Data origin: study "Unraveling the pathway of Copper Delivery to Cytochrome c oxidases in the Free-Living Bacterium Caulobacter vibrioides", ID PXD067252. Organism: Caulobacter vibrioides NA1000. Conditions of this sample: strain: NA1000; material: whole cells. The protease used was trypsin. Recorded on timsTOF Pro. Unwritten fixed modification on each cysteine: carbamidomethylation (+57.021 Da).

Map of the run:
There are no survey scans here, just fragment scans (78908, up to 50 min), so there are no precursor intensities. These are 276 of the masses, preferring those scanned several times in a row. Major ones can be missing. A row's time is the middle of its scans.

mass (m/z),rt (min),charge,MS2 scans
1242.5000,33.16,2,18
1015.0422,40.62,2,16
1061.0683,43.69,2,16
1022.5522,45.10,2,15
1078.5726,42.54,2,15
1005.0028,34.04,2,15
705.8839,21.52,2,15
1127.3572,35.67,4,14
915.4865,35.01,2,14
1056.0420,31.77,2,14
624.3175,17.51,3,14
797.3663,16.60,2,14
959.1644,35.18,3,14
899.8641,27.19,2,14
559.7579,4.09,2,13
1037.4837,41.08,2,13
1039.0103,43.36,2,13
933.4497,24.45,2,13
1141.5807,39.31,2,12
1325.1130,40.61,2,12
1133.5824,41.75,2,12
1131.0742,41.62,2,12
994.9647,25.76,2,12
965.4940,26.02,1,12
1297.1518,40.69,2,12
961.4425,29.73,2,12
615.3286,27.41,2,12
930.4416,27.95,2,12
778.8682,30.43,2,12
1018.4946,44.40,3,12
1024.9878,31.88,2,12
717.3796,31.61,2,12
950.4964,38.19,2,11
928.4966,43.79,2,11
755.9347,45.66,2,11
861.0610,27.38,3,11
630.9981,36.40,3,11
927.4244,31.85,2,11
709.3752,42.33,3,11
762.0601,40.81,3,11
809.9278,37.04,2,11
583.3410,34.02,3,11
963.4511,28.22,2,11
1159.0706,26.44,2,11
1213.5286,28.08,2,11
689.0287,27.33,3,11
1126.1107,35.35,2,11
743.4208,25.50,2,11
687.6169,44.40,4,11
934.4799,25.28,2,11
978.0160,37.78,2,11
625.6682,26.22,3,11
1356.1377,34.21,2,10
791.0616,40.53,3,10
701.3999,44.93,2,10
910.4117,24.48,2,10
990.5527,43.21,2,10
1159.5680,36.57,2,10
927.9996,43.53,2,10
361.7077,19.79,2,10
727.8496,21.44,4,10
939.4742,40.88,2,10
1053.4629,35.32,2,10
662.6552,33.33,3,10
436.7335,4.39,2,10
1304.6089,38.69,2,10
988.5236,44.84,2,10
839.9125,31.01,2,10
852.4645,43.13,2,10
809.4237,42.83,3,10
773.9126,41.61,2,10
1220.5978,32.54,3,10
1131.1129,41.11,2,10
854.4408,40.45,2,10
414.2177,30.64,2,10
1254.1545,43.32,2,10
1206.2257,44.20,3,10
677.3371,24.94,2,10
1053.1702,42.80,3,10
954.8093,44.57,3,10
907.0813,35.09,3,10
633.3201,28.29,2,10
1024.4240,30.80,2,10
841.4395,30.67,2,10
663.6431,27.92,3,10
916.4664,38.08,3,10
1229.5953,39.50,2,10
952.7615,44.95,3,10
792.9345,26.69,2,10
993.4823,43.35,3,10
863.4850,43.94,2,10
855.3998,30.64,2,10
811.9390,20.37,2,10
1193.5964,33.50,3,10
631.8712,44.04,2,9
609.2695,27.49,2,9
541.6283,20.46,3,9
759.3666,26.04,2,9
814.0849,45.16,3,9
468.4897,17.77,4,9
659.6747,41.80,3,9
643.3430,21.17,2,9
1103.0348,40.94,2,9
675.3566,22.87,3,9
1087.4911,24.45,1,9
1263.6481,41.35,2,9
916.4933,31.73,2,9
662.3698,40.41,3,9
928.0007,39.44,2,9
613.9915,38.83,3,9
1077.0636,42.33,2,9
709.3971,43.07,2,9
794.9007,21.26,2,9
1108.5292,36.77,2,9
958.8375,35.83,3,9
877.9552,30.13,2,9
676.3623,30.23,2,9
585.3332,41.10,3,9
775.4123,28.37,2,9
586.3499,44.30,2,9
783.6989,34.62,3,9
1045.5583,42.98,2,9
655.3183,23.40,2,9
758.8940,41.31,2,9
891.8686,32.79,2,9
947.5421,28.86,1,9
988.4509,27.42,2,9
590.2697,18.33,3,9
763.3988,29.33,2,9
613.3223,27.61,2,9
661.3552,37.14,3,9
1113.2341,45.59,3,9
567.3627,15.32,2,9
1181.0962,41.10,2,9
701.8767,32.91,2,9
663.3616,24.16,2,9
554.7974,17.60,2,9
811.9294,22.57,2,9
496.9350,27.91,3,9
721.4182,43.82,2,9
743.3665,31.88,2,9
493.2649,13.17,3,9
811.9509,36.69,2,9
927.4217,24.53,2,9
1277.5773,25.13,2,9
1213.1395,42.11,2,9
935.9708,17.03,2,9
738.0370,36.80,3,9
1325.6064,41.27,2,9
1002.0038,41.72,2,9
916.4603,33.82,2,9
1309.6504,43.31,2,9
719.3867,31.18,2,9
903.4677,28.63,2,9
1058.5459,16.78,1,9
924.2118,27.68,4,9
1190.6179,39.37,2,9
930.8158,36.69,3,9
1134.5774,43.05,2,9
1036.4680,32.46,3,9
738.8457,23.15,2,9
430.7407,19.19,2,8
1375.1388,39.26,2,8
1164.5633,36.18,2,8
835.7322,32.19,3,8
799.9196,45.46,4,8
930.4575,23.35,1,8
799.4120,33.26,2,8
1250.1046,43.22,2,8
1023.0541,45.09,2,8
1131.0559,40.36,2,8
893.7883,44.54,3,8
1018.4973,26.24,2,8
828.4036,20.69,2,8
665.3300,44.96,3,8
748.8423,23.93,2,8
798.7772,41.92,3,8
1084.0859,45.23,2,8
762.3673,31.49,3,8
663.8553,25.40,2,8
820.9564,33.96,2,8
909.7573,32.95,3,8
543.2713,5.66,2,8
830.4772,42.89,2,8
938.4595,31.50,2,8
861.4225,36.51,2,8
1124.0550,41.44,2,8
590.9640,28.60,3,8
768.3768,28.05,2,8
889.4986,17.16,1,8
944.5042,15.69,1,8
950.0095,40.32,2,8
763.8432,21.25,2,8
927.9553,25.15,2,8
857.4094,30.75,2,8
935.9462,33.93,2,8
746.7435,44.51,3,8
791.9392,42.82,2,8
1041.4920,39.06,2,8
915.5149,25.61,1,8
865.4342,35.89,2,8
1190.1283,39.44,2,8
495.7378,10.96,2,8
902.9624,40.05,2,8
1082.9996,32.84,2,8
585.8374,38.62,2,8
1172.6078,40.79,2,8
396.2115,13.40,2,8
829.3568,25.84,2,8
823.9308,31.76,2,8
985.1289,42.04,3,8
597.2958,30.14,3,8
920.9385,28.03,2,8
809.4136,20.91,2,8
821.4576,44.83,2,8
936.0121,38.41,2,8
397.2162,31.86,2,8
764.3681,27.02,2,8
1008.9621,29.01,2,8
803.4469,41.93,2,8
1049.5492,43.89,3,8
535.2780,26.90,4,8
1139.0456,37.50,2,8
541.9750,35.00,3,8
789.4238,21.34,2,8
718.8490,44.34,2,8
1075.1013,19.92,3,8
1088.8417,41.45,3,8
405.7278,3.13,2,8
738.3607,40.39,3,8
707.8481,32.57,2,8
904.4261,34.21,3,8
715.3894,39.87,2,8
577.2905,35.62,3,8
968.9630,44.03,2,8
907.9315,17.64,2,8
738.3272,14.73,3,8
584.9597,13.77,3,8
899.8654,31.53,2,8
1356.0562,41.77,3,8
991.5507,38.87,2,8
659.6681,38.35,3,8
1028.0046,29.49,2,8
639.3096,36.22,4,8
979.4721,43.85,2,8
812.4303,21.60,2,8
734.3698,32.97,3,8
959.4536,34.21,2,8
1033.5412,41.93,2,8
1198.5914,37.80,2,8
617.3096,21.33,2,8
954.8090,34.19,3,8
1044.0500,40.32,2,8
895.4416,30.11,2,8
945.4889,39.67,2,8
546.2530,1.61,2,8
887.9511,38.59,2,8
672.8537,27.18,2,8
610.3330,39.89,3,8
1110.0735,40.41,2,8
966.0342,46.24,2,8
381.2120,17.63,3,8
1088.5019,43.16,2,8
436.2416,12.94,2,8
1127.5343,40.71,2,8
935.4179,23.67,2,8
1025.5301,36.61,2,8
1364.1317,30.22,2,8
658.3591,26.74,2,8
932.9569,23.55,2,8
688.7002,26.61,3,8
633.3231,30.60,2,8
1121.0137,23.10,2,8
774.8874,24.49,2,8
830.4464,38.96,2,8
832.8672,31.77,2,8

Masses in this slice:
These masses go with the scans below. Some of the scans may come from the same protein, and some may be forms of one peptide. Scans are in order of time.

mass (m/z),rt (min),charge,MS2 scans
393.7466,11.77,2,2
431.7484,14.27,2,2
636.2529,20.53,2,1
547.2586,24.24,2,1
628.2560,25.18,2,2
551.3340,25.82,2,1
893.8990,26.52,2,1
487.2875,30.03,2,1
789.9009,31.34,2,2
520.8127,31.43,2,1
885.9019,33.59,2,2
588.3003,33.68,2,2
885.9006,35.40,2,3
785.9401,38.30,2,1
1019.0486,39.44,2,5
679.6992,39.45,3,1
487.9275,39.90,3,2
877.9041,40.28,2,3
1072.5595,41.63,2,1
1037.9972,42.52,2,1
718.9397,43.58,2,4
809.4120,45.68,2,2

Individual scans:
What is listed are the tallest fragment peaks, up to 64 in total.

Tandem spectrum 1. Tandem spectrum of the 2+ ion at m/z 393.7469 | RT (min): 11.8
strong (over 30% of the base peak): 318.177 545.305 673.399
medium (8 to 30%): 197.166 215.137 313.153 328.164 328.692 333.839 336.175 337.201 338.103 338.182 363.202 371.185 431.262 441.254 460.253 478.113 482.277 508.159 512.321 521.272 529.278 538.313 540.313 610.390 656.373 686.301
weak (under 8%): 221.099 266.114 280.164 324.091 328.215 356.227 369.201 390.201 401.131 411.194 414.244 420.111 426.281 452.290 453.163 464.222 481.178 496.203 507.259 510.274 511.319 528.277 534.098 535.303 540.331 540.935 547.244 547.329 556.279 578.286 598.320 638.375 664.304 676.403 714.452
Sequence: LKNLGGGK - probable, 95%
Protein: Signal recognition particle protein (srp, A0A0H3CCF4)
Fragment matches: y4 318.18; y7-NH3++ 328.69; y7++ 337.20; b3 356.23; y5 431.26; b4-NH3 452.29; y6-NH3 528.28; y6 545.31; y7-NH3 656.37; y7 673.40

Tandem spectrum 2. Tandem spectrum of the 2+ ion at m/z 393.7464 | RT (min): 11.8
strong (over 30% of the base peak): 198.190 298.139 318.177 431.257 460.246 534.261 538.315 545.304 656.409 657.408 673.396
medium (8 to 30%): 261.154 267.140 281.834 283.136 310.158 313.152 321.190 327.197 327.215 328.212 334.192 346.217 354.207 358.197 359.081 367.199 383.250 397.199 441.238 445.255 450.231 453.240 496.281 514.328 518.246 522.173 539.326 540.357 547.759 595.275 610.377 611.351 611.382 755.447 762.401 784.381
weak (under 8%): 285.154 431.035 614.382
The same precursor as scan 1 and at about the same time. Recurring here: that scan's y4, y5, y6 and y7.
Sequence: LKNLGGGK - confident, 99%
Protein: Signal recognition particle protein (srp, A0A0H3CCF4)
Fragment matches: y3 261.15; internal-NLG 285.15; y4 318.18; y5 431.26; y6 545.30; y7 673.40

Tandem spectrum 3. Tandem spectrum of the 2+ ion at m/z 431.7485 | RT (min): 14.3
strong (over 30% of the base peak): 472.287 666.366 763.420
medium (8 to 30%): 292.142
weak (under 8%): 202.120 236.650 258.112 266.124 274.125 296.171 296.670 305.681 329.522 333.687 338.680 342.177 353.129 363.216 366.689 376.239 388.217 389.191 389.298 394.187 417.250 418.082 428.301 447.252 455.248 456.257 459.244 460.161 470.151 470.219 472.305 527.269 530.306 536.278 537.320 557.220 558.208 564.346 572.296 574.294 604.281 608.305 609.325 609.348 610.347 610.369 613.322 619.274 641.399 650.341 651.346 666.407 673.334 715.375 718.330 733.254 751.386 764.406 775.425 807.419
Sequence: VPGHPLSR - confident, 98%
Protein: Threonylcarbamoyl-AMP synthase (CCNA_03501, A0A0H3CDG1)
Fragment matches: y4++ 236.65; internal-PGH 292.14; y5-H2O++ 296.17; y6++ 333.69; internal-PGHP 389.19; y4 472.29; y5 609.35; y6 666.37; y7 763.42

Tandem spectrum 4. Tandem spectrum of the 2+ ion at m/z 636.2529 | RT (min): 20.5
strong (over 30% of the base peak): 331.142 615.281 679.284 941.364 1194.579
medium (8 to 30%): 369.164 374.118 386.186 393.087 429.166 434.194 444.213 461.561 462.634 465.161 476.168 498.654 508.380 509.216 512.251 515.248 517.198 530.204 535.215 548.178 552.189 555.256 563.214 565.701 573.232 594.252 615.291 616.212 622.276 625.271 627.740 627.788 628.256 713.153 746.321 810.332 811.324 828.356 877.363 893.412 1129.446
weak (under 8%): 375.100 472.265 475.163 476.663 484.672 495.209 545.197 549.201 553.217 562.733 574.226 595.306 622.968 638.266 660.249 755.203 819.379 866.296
Sequence: MAQMMGGGDM(+15.99)AR - probable, 90%
Protein: Signal recognition particle protein (srp, A0A0H3CCF4)
Fragment matches: b3 331.14; y10++ 535.22; y7-CH4SO 615.28; precursor-NH3++ 627.74; y7 679.28; y8-CH4SO 746.32; y9-CH4SO 877.36; y9 941.36

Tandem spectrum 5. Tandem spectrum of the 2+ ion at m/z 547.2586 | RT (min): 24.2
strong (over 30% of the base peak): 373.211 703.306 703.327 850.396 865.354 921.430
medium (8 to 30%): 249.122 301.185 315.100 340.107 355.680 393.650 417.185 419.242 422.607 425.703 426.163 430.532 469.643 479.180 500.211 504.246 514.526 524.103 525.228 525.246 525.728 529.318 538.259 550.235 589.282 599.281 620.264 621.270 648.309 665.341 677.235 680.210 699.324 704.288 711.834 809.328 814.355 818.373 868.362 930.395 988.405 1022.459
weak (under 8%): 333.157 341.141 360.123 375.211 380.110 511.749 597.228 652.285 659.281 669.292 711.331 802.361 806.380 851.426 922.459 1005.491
Sequence: unassigned

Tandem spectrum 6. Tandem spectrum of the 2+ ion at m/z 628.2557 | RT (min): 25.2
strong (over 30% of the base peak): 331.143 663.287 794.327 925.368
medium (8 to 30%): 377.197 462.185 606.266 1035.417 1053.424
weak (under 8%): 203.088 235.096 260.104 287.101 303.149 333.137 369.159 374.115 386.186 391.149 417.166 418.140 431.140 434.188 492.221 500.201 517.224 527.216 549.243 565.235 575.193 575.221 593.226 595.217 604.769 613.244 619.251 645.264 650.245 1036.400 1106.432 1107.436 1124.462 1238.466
Compared with scan 4, the neutral mass is about 15.99 Da lighter. Recurring here: that scan's b3. Shifted by that mass, divided by the ion's charge: that scan's y7 to 663.29, y9 to 925.37, y10++ to 527.22.
Sequence: MAQMMGGGDMAR - confident, 99%
Protein: Signal recognition particle protein (srp, A0A0H3CCF4)
Fragment matches: internal-QM 260.10; internal-GGGD 287.10; a3 303.15; b3 331.14; y3 377.20; internal-QMM 391.15; a4 434.19; b4 462.19; y4 492.22; y10++ 527.22; y5 549.24; b5 593.23; y6 606.27; precursor-H2O++ 619.25; b6 650.25; y7 663.29; y8 794.33; y9 925.37; y10-H2O 1035.42; y10-NH3 1036.40; y10 1053.42; y11-NH3 1107.44; y11 1124.46

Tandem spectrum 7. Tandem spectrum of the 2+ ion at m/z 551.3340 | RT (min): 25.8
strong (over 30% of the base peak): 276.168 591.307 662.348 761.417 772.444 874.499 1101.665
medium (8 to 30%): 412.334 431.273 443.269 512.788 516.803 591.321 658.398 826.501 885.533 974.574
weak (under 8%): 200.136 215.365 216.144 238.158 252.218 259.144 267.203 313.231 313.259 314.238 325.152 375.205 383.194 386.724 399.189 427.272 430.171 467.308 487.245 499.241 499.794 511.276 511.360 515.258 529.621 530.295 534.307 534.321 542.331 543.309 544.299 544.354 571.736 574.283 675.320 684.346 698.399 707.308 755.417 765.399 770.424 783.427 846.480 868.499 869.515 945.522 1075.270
Sequence: KVLVASLDTR - confident, 99%
Protein: Signal recognition particle protein (srp, A0A0H3CCF4)
Fragment matches: y2-NH3 259.14; y2 276.17; a3 313.26; y4-NH3 487.25; b5 511.36; precursor-H2O++ 542.33; y5-NH3 574.28; y5 591.31; y6 662.35; y7 761.42; b8 826.50; y8 874.50; precursor 1101.67

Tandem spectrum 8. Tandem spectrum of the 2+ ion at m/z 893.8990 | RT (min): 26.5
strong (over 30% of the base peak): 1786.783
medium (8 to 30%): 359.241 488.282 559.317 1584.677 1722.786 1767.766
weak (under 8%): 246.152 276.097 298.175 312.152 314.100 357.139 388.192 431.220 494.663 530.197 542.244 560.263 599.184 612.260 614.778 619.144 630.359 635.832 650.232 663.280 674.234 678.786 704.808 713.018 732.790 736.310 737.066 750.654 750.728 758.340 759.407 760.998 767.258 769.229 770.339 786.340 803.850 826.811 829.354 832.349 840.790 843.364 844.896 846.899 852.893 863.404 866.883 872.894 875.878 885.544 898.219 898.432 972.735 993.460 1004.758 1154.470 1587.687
Sequence: TTLDESM(+15.99)M(+15.99)SEAAEIAR - confident, 99%
Protein: Signal recognition particle protein (srp, A0A0H3CCF4)
Fragment matches: y2 246.15; b3-H2O 298.18; y3 359.24; b4 431.22; y4 488.28; b5-H2O 542.24; y5 559.32; b5 560.26; y6 630.36; y12++ 678.79; y13++ 736.31; y7 759.41; y15++ 843.36; y9 993.46; y14 1584.68; precursor 1786.78

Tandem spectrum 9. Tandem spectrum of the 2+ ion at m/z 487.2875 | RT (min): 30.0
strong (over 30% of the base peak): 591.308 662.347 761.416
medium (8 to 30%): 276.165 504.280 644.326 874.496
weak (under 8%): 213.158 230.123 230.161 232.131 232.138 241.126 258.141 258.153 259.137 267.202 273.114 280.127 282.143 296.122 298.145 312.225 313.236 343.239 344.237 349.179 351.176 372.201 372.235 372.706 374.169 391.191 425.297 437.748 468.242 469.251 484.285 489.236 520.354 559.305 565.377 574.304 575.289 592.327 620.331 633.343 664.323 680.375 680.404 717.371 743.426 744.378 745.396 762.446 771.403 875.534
Compared with scan 7, the neutral mass is about 128.09 Da lighter. Shared peaks include scan 7's y2, y5, y6, y7 and y8.
Sequence: VLVASLDTR - confident, 99%
Protein: Signal recognition particle protein (srp, A0A0H3CCF4)
Fragment matches: b2 213.16; internal-VAS 258.14; y2-H2O 258.15; y2-NH3 259.14; y2 276.17; b3 312.23; y7-H2O++ 372.20; y3-NH3 374.17; y3 391.19; y8++ 437.75; y4 504.28; b6-H2O 565.38; y5 591.31; y6-H2O 644.33; y6 662.35; b7-H2O 680.40; y7-NH3 744.38; y7 761.42; y8 874.50

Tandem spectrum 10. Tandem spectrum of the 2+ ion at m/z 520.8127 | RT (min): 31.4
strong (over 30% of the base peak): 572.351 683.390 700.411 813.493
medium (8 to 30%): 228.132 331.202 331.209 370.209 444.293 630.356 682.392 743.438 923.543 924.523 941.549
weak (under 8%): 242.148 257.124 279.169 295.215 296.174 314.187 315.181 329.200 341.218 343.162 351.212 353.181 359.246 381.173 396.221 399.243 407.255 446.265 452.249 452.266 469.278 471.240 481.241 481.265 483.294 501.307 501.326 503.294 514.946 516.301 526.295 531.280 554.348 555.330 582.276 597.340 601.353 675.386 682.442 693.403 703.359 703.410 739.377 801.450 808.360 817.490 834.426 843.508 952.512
Sequence: VQLQQIVGR - confident, 99%
Protein: Threonylcarbamoyl-AMP synthase (CCNA_03501, A0A0H3CDG1)
Fragment matches: b2 228.13; internal-QL 242.15; internal-QQ 257.12; y3-NH3 314.19; y3 331.21; b3 341.22; internal-QLQ 370.21; y7++ 407.26; y4 444.29; b4-NH3 452.25; b4 469.28; internal-LQQI 483.29; y5-NH3 555.33; y5 572.35; b5 597.34; y6-NH3 683.39; y6 700.41; y7 813.49; y8-NH3 924.52; y8 941.55

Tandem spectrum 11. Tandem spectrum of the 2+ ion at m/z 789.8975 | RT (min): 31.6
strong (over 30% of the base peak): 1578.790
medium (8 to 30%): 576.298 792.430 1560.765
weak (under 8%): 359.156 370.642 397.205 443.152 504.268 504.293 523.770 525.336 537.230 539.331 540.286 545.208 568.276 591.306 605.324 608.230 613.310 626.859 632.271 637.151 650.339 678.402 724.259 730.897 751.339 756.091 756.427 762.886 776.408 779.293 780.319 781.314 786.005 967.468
Sequence: QIADSGVDDSIFRR - possible, 60%
Protein: Signal recognition particle protein (srp, A0A0H3CCF4), if the peptide is right
Fragment matches: y8++ 504.27; y9-H2O++ 523.77; y10++ 576.30; y5 678.40; y6-NH3 776.41; precursor 1578.79

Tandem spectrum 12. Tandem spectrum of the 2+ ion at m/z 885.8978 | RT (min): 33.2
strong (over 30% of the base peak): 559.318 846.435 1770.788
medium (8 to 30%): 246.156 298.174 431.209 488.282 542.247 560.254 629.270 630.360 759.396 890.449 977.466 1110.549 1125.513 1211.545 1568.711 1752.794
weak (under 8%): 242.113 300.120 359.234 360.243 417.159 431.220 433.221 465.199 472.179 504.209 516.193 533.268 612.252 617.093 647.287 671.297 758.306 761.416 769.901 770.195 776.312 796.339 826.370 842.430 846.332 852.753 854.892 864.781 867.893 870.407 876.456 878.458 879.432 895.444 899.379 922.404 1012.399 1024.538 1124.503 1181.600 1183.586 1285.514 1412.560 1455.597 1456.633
Relative to scan 8, the neutral mass is about 16.00 Da lighter. Shared peaks include scan 8's b4, b5, y2, y3, y4, y5, y6 and y7. Moved by the same mass: scan 8's y9 to 977.47.
Sequence: TTLDESM(+15.99)MSEAAEIAR - confident, 99%
Protein: Signal recognition particle protein (srp, A0A0H3CCF4)
Fragment matches: y2 246.16; b3-H2O 298.17; y3 359.23; b4 431.21; y4 488.28; b5-H2O 542.25; y5 559.32; b5 560.25; b6-H2O 629.27; y6 630.36; b6 647.29; y7 759.40; b7-H2O 776.31; y15-H2O++ 826.37; y8 846.44; y9 977.47; b9 1012.40; y10 1124.50; y11 1211.55; b13 1412.56; y13 1455.60; y14 1568.71; precursor 1770.79

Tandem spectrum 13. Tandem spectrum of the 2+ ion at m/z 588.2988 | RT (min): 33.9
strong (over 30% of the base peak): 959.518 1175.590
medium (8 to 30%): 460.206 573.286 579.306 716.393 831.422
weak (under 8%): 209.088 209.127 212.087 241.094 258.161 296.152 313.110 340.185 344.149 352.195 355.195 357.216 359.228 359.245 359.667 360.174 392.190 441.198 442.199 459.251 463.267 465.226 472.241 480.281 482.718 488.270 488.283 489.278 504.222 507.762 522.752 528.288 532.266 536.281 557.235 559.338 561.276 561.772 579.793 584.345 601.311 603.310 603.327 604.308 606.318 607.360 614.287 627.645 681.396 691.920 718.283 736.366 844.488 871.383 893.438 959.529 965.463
Sequence: SEKDIDEALR - confident, 99%
Protein: Signal recognition particle protein (srp, A0A0H3CCF4)
Fragment matches: internal-DID 344.15; internal-KDI 357.22; y3 359.25; b4-H2O 442.20; b4 460.21; internal-KDID 472.24; y4 488.28; b5 573.29; precursor-NH3++ 579.79; y5 603.31; y6 716.39; y7 831.42; y8 959.52; precursor 1175.59

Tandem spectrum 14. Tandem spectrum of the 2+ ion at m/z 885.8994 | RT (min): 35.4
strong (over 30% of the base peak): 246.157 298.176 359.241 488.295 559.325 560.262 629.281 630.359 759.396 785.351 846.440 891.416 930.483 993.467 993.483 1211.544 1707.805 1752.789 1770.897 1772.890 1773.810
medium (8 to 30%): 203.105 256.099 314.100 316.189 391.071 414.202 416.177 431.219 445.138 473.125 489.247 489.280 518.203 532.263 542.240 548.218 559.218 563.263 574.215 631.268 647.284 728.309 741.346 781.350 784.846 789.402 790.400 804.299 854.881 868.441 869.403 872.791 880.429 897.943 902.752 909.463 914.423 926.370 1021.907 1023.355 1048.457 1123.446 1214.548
Same precursor as scan 12, but 2 min later. A modification may sit on another residue here, which would move the fragments between the two sites. Shared peaks include that scan's b6, y2, y3, y5, y6, y7, y8 and y11.
Sequence: TTLDESMM(+15.99)SEAAEIAR - confident, 99%
Protein: Signal recognition particle protein (srp, A0A0H3CCF4)
Fragment matches: b2 203.11; y2 246.16; b3-H2O 298.18; b3 316.19; y3 359.24; b4 431.22; a5 532.26; b5-H2O 542.24; y5 559.33; b5 560.26; b6-H2O 629.28; y6 630.36; b6 647.28; y13++ 728.31; y7 759.40; y14++ 784.85; y14++ 13C 785.35; y8 846.44; y9 993.47; b10-H2O 1123.45; y11 1211.54

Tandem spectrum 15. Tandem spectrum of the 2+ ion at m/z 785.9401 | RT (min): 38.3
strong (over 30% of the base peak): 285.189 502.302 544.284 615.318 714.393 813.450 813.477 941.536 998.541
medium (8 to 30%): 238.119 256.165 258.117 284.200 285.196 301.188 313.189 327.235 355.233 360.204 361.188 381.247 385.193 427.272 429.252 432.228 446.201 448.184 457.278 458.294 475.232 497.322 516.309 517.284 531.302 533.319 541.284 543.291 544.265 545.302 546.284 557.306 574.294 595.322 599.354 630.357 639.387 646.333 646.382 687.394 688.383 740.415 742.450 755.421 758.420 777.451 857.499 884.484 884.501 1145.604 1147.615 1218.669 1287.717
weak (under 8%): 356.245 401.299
Sequence: AVLAAFGGAVVAPSANR - confident, 99%
Protein: Threonylcarbamoyl-AMP synthase (CCNA_03501, A0A0H3CDG1)
Fragment matches: internal-LAA 256.17; b3 284.20; b4 355.23; y3 360.20; y5 544.28; y6 615.32; b7 630.36; b8 687.39; y7 714.39; b9-H2O 740.42; b9 758.42; y8 813.45; b10 857.50; y9 884.50; y11 998.54; y12 1145.60

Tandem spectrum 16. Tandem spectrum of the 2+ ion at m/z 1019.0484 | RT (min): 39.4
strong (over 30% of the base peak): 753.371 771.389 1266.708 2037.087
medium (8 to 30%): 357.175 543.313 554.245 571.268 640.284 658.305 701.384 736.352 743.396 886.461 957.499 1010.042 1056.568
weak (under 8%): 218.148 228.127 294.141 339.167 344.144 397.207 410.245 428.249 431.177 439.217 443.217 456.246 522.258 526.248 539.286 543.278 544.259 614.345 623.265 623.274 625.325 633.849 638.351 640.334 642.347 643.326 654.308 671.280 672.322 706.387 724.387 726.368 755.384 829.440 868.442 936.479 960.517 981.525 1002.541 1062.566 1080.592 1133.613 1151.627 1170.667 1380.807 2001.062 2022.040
Sequence: QVEVDSLPIVAGQSAPDIAK - confident, 99%
Protein: Signal recognition particle protein (srp, A0A0H3CCF4)
Fragment matches: y2 218.15; b3-H2O 339.17; internal-EVD 344.14; b3 357.18; internal-APDI 397.21; y4-H2O 428.25; internal-EVDS 431.18; b4-NH3 439.22; b4 456.25; a5 543.28; y5 543.31; b5-NH3 554.25; b5 571.27; y6 614.35; y13++ 633.85; b6-H2O 640.28; b6 658.31; y7 701.38; a7 743.40; b7-H2O 753.37; b7 771.39; y8 829.44; b8 868.44; y9 886.46; y10 957.50; b9 981.53; precursor-H2O++ 1010.04; y11 1056.57; b10-H2O 1062.57; b10 1080.59; b11-H2O 1133.61; b11 1151.63; y13 1266.71; precursor 2037.09

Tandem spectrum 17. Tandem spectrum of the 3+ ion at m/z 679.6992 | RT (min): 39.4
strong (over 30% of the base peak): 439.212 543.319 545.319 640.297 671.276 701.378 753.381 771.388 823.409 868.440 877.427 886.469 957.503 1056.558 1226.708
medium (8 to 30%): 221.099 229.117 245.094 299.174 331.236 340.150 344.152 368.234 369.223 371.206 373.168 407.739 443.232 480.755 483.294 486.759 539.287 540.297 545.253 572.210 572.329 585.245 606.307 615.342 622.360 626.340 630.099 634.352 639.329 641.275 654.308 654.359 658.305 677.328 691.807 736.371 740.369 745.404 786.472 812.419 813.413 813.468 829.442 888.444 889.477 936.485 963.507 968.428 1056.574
Same neutral mass as scan 16, in a different charge state and at about the same time. Recurring here: that scan's b7, b8, y5, y7, y8, y9, y10 and y11.
Sequence: QVEVDSLPIVAGQSAPDIAK - confident, 99%
Protein: Signal recognition particle protein (srp, A0A0H3CCF4)
Fragment matches: internal-VE 229.12; y3 331.24; b3-NH3 340.15; b4-NH3 439.21; y5 543.32; b6-H2O 640.30; b6-NH3 641.28; b6 658.31; y7 701.38; b7-H2O 753.38; b7 771.39; y8-NH3 812.42; y8 829.44; b8 868.44; y9 886.47; y10 957.50; b9-H2O 963.51; y11 1056.57

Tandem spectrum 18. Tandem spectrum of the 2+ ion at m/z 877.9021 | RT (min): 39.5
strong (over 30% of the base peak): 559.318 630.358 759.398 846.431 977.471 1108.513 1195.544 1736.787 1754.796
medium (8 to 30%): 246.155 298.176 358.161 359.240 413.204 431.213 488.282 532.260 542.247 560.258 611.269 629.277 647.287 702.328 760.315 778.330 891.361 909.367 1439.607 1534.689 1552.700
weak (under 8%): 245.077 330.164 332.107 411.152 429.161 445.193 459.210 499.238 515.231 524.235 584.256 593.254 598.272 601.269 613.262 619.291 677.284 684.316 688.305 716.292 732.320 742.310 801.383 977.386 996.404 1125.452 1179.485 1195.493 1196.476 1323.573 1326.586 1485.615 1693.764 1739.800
Against scan 12, this peptide measures about 15.99 Da lighter. Shared peaks include that scan's y2, y3, y4, y5, y6, y7, y8 and y9. Shifted by that mass: that scan's b9 to 996.40, y10 to 1108.51, y11 to 1195.54, y13 to 1439.61, y14 to 1552.70.
Sequence: TTLDESMMSEAAEIAR - confident, 99%
Protein: Signal recognition particle protein (srp, A0A0H3CCF4)
Fragment matches: internal-DE 245.08; y2 246.16; b3-H2O 298.18; internal-TLD 330.16; internal-DES 332.11; internal-LDE 358.16; y3 359.24; b4-H2O 413.20; b4 431.21; internal-LDES 445.19; internal-TLDE 459.21; y4 488.28; a5 532.26; b5-H2O 542.25; y5 559.32; b5 560.26; y11++ 598.27; a6 619.29; b6-H2O 629.28; y6 630.36; b6 647.29; y7 759.40; b7-H2O 760.32; b7 778.33; y8 846.43; b8-H2O 891.36; b8 909.37; y9 977.47; b9 996.40; y10 1108.51; b10 1125.45; y11 1195.54; b11 1196.48; y13 1439.61; y14-H2O 1534.69; y14 1552.70; precursor 1754.80

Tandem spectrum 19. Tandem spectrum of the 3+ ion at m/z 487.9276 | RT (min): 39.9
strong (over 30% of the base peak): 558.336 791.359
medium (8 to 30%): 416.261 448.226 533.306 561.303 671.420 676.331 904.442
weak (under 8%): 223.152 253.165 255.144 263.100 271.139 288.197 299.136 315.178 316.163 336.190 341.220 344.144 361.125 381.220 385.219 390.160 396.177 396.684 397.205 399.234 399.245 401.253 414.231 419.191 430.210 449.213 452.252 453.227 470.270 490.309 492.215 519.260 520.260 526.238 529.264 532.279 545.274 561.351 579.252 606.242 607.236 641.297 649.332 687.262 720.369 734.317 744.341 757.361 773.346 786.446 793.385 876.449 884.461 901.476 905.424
Sequence: GKFDLDDLAAQLR - confident, 99%
Protein: Signal recognition particle protein (srp, A0A0H3CCF4)
Fragment matches: internal-AAQ 271.14; b3-H2O 315.18; b3-NH3 316.16; internal-DLD 344.14; y7-NH3++ 385.22; y3-NH3 399.23; y3 416.26; b4-H2O 430.21; y4-NH3 470.27; a5 533.31; y5 558.34; b5 561.30; y6 671.42; b6 676.33; b7-H2O 773.35; y7 786.45; b7 791.36; a8 876.45; y8 901.48; b8 904.44

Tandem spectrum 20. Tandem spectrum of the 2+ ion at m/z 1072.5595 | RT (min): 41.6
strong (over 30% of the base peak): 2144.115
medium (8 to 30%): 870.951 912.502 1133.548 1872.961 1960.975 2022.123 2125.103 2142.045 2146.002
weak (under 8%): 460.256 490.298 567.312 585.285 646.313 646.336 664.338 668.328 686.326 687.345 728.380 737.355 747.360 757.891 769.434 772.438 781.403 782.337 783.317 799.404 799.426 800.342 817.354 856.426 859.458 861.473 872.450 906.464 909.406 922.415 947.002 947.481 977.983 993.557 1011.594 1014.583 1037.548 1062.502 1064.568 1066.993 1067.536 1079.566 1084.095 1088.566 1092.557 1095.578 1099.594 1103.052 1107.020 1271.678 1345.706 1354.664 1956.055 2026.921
Sequence: IASPSETILVADSLTGQ(+0.98)DAVR - probable, 95%
Protein: Signal recognition particle protein (srp, A0A0H3CCF4)
Fragment matches: y4 460.26; b6 585.29; y6 646.31; y13-H2O++ 664.34; b7-H2O 668.33; b7 686.33; y7 747.36; b8-H2O 781.40; b8 799.43; b9 912.50; y9 947.48; b10-H2O 993.56; y10 1062.50; y11 1133.55; y13 1345.71; y18 1872.96; precursor 2144.12

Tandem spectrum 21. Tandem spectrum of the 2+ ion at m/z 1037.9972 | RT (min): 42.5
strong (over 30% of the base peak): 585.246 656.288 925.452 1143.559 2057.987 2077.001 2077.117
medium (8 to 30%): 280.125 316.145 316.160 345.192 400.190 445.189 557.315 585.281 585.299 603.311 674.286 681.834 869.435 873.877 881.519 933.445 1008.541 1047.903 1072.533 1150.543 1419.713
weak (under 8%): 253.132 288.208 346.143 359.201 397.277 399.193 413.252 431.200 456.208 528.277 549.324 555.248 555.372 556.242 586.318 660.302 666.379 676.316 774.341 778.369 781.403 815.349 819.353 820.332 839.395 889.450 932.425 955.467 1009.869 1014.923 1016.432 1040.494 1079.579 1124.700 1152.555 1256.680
Sequence: TPEAGEAYLAFGPWPESPR - confident, 99%
Protein: Threonylcarbamoyl-AMP synthase (CCNA_03501, A0A0H3CDG1)
Fragment matches: y3 359.20; b4 399.19; b5 456.21; b6 585.25; y5 585.30; b7 656.29; b8 819.35; y8 925.45; y9 1072.53; y10 1143.56; b11 1150.54; y12 1419.71

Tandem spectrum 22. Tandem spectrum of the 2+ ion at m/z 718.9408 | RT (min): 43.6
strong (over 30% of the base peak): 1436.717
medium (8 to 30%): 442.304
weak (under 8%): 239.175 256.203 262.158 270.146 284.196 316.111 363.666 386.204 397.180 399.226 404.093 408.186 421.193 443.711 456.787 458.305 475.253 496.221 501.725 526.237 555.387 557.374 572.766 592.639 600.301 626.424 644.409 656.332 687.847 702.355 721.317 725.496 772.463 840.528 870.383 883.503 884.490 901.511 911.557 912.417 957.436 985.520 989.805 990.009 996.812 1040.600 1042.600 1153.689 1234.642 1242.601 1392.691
Sequence: VALLEADVALPVVK - confident, 99%
Protein: Signal recognition particle protein (srp, A0A0H3CCF4)
Fragment matches: a3 256.20; b3 284.20; y4 442.30; y5 555.39; y6 626.42; y7 725.50; y8 840.53; y9 911.56; y10 1040.60; y11 1153.69

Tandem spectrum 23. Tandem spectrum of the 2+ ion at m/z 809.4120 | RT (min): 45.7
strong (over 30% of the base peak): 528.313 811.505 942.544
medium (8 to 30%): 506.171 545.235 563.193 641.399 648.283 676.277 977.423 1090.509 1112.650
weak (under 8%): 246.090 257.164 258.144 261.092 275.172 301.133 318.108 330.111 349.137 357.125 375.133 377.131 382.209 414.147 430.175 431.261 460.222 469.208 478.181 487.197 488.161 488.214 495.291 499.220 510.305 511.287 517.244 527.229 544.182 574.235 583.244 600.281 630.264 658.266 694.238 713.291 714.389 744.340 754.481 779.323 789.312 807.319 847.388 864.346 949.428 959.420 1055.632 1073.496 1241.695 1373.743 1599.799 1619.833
Sequence: MGGMEGIMGLLPGVQK - confident, 99%
Protein: Signal recognition particle protein (srp, A0A0H3CCF4)
Fragment matches: b3 246.09; y2-NH3 258.14; internal-ME 261.09; y2 275.17; a4 349.14; internal-GGME 375.13; b4 377.13; internal-PGVQ 382.21; y4 431.26; a5 478.18; b5-H2O 488.16; b5 506.17; y5-NH3 511.29; y5 528.31; b6 563.19; y6 641.40; a7 648.28; b7-H2O 658.27; b7 676.28; y7 754.48; a8 779.32; b8-H2O 789.31; b8 807.32; y8 811.51; b9 864.35; y9 942.54; a10 949.43; b10-H2O 959.42; b10 977.42; y10 1055.63; b11 1090.51; y11 1112.65; y12 1241.70

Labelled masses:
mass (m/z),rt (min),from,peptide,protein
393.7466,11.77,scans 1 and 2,LKNLGGGK,srp
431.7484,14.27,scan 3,VPGHPLSR,Threonylcarbamoyl-AMP synthase (A0A0H3CDG1)
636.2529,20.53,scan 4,MAQMMGGGDM(+15.99)AR,srp
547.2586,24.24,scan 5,unknown,-
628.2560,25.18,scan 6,MAQMMGGGDMAR,srp
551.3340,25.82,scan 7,KVLVASLDTR,srp
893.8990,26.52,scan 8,TTLDESM(+15.99)M(+15.99)SEAAEIAR,srp
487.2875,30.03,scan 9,VLVASLDTR,srp
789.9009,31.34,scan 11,QIADSGVDDSIFRR (uncertain),"srp, if the peptide is right"
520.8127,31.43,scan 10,VQLQQIVGR,Threonylcarbamoyl-AMP synthase (A0A0H3CDG1)
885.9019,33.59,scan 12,TTLDESM(+15.99)MSEAAEIAR,srp
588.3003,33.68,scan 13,SEKDIDEALR,srp
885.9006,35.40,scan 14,TTLDESMM(+15.99)SEAAEIAR,srp
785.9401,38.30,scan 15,AVLAAFGGAVVAPSANR,Threonylcarbamoyl-AMP synthase (A0A0H3CDG1)
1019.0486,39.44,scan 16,QVEVDSLPIVAGQSAPDIAK,srp
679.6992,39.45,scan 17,QVEVDSLPIVAGQSAPDIAK,srp
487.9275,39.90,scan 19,GKFDLDDLAAQLR,srp
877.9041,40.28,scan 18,TTLDESMMSEAAEIAR,srp
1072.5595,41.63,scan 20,IASPSETILVADSLTGQ(+0.98)DAVR,srp
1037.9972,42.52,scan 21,TPEAGEAYLAFGPWPESPR,Threonylcarbamoyl-AMP synthase (A0A0H3CDG1)
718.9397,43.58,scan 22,VALLEADVALPVVK,srp
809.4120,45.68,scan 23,MGGMEGIMGLLPGVQK,srp

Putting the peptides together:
- Scans 1, 2, 4, 6, 7, 8, 9, 12, 13, 14, 16, 17, 18, 19, 20, 22 and 23: 11 peptides of Signal recognition particle protein (srp, A0A0H3CCF4). These scans cover residues 23-32, 36-49, 132-141, 155-174, 196-232, 327-339, 344-359 and 442-461 of its 508 residues. Scan 11 may belong here too.
- Scans 3, 10, 15 and 21: 4 peptides of Threonylcarbamoyl-AMP synthase (CCNA_03501, A0A0H3CDG1). These scans cover residues 130-154, 210-218 and 249-267 of its 325 residues.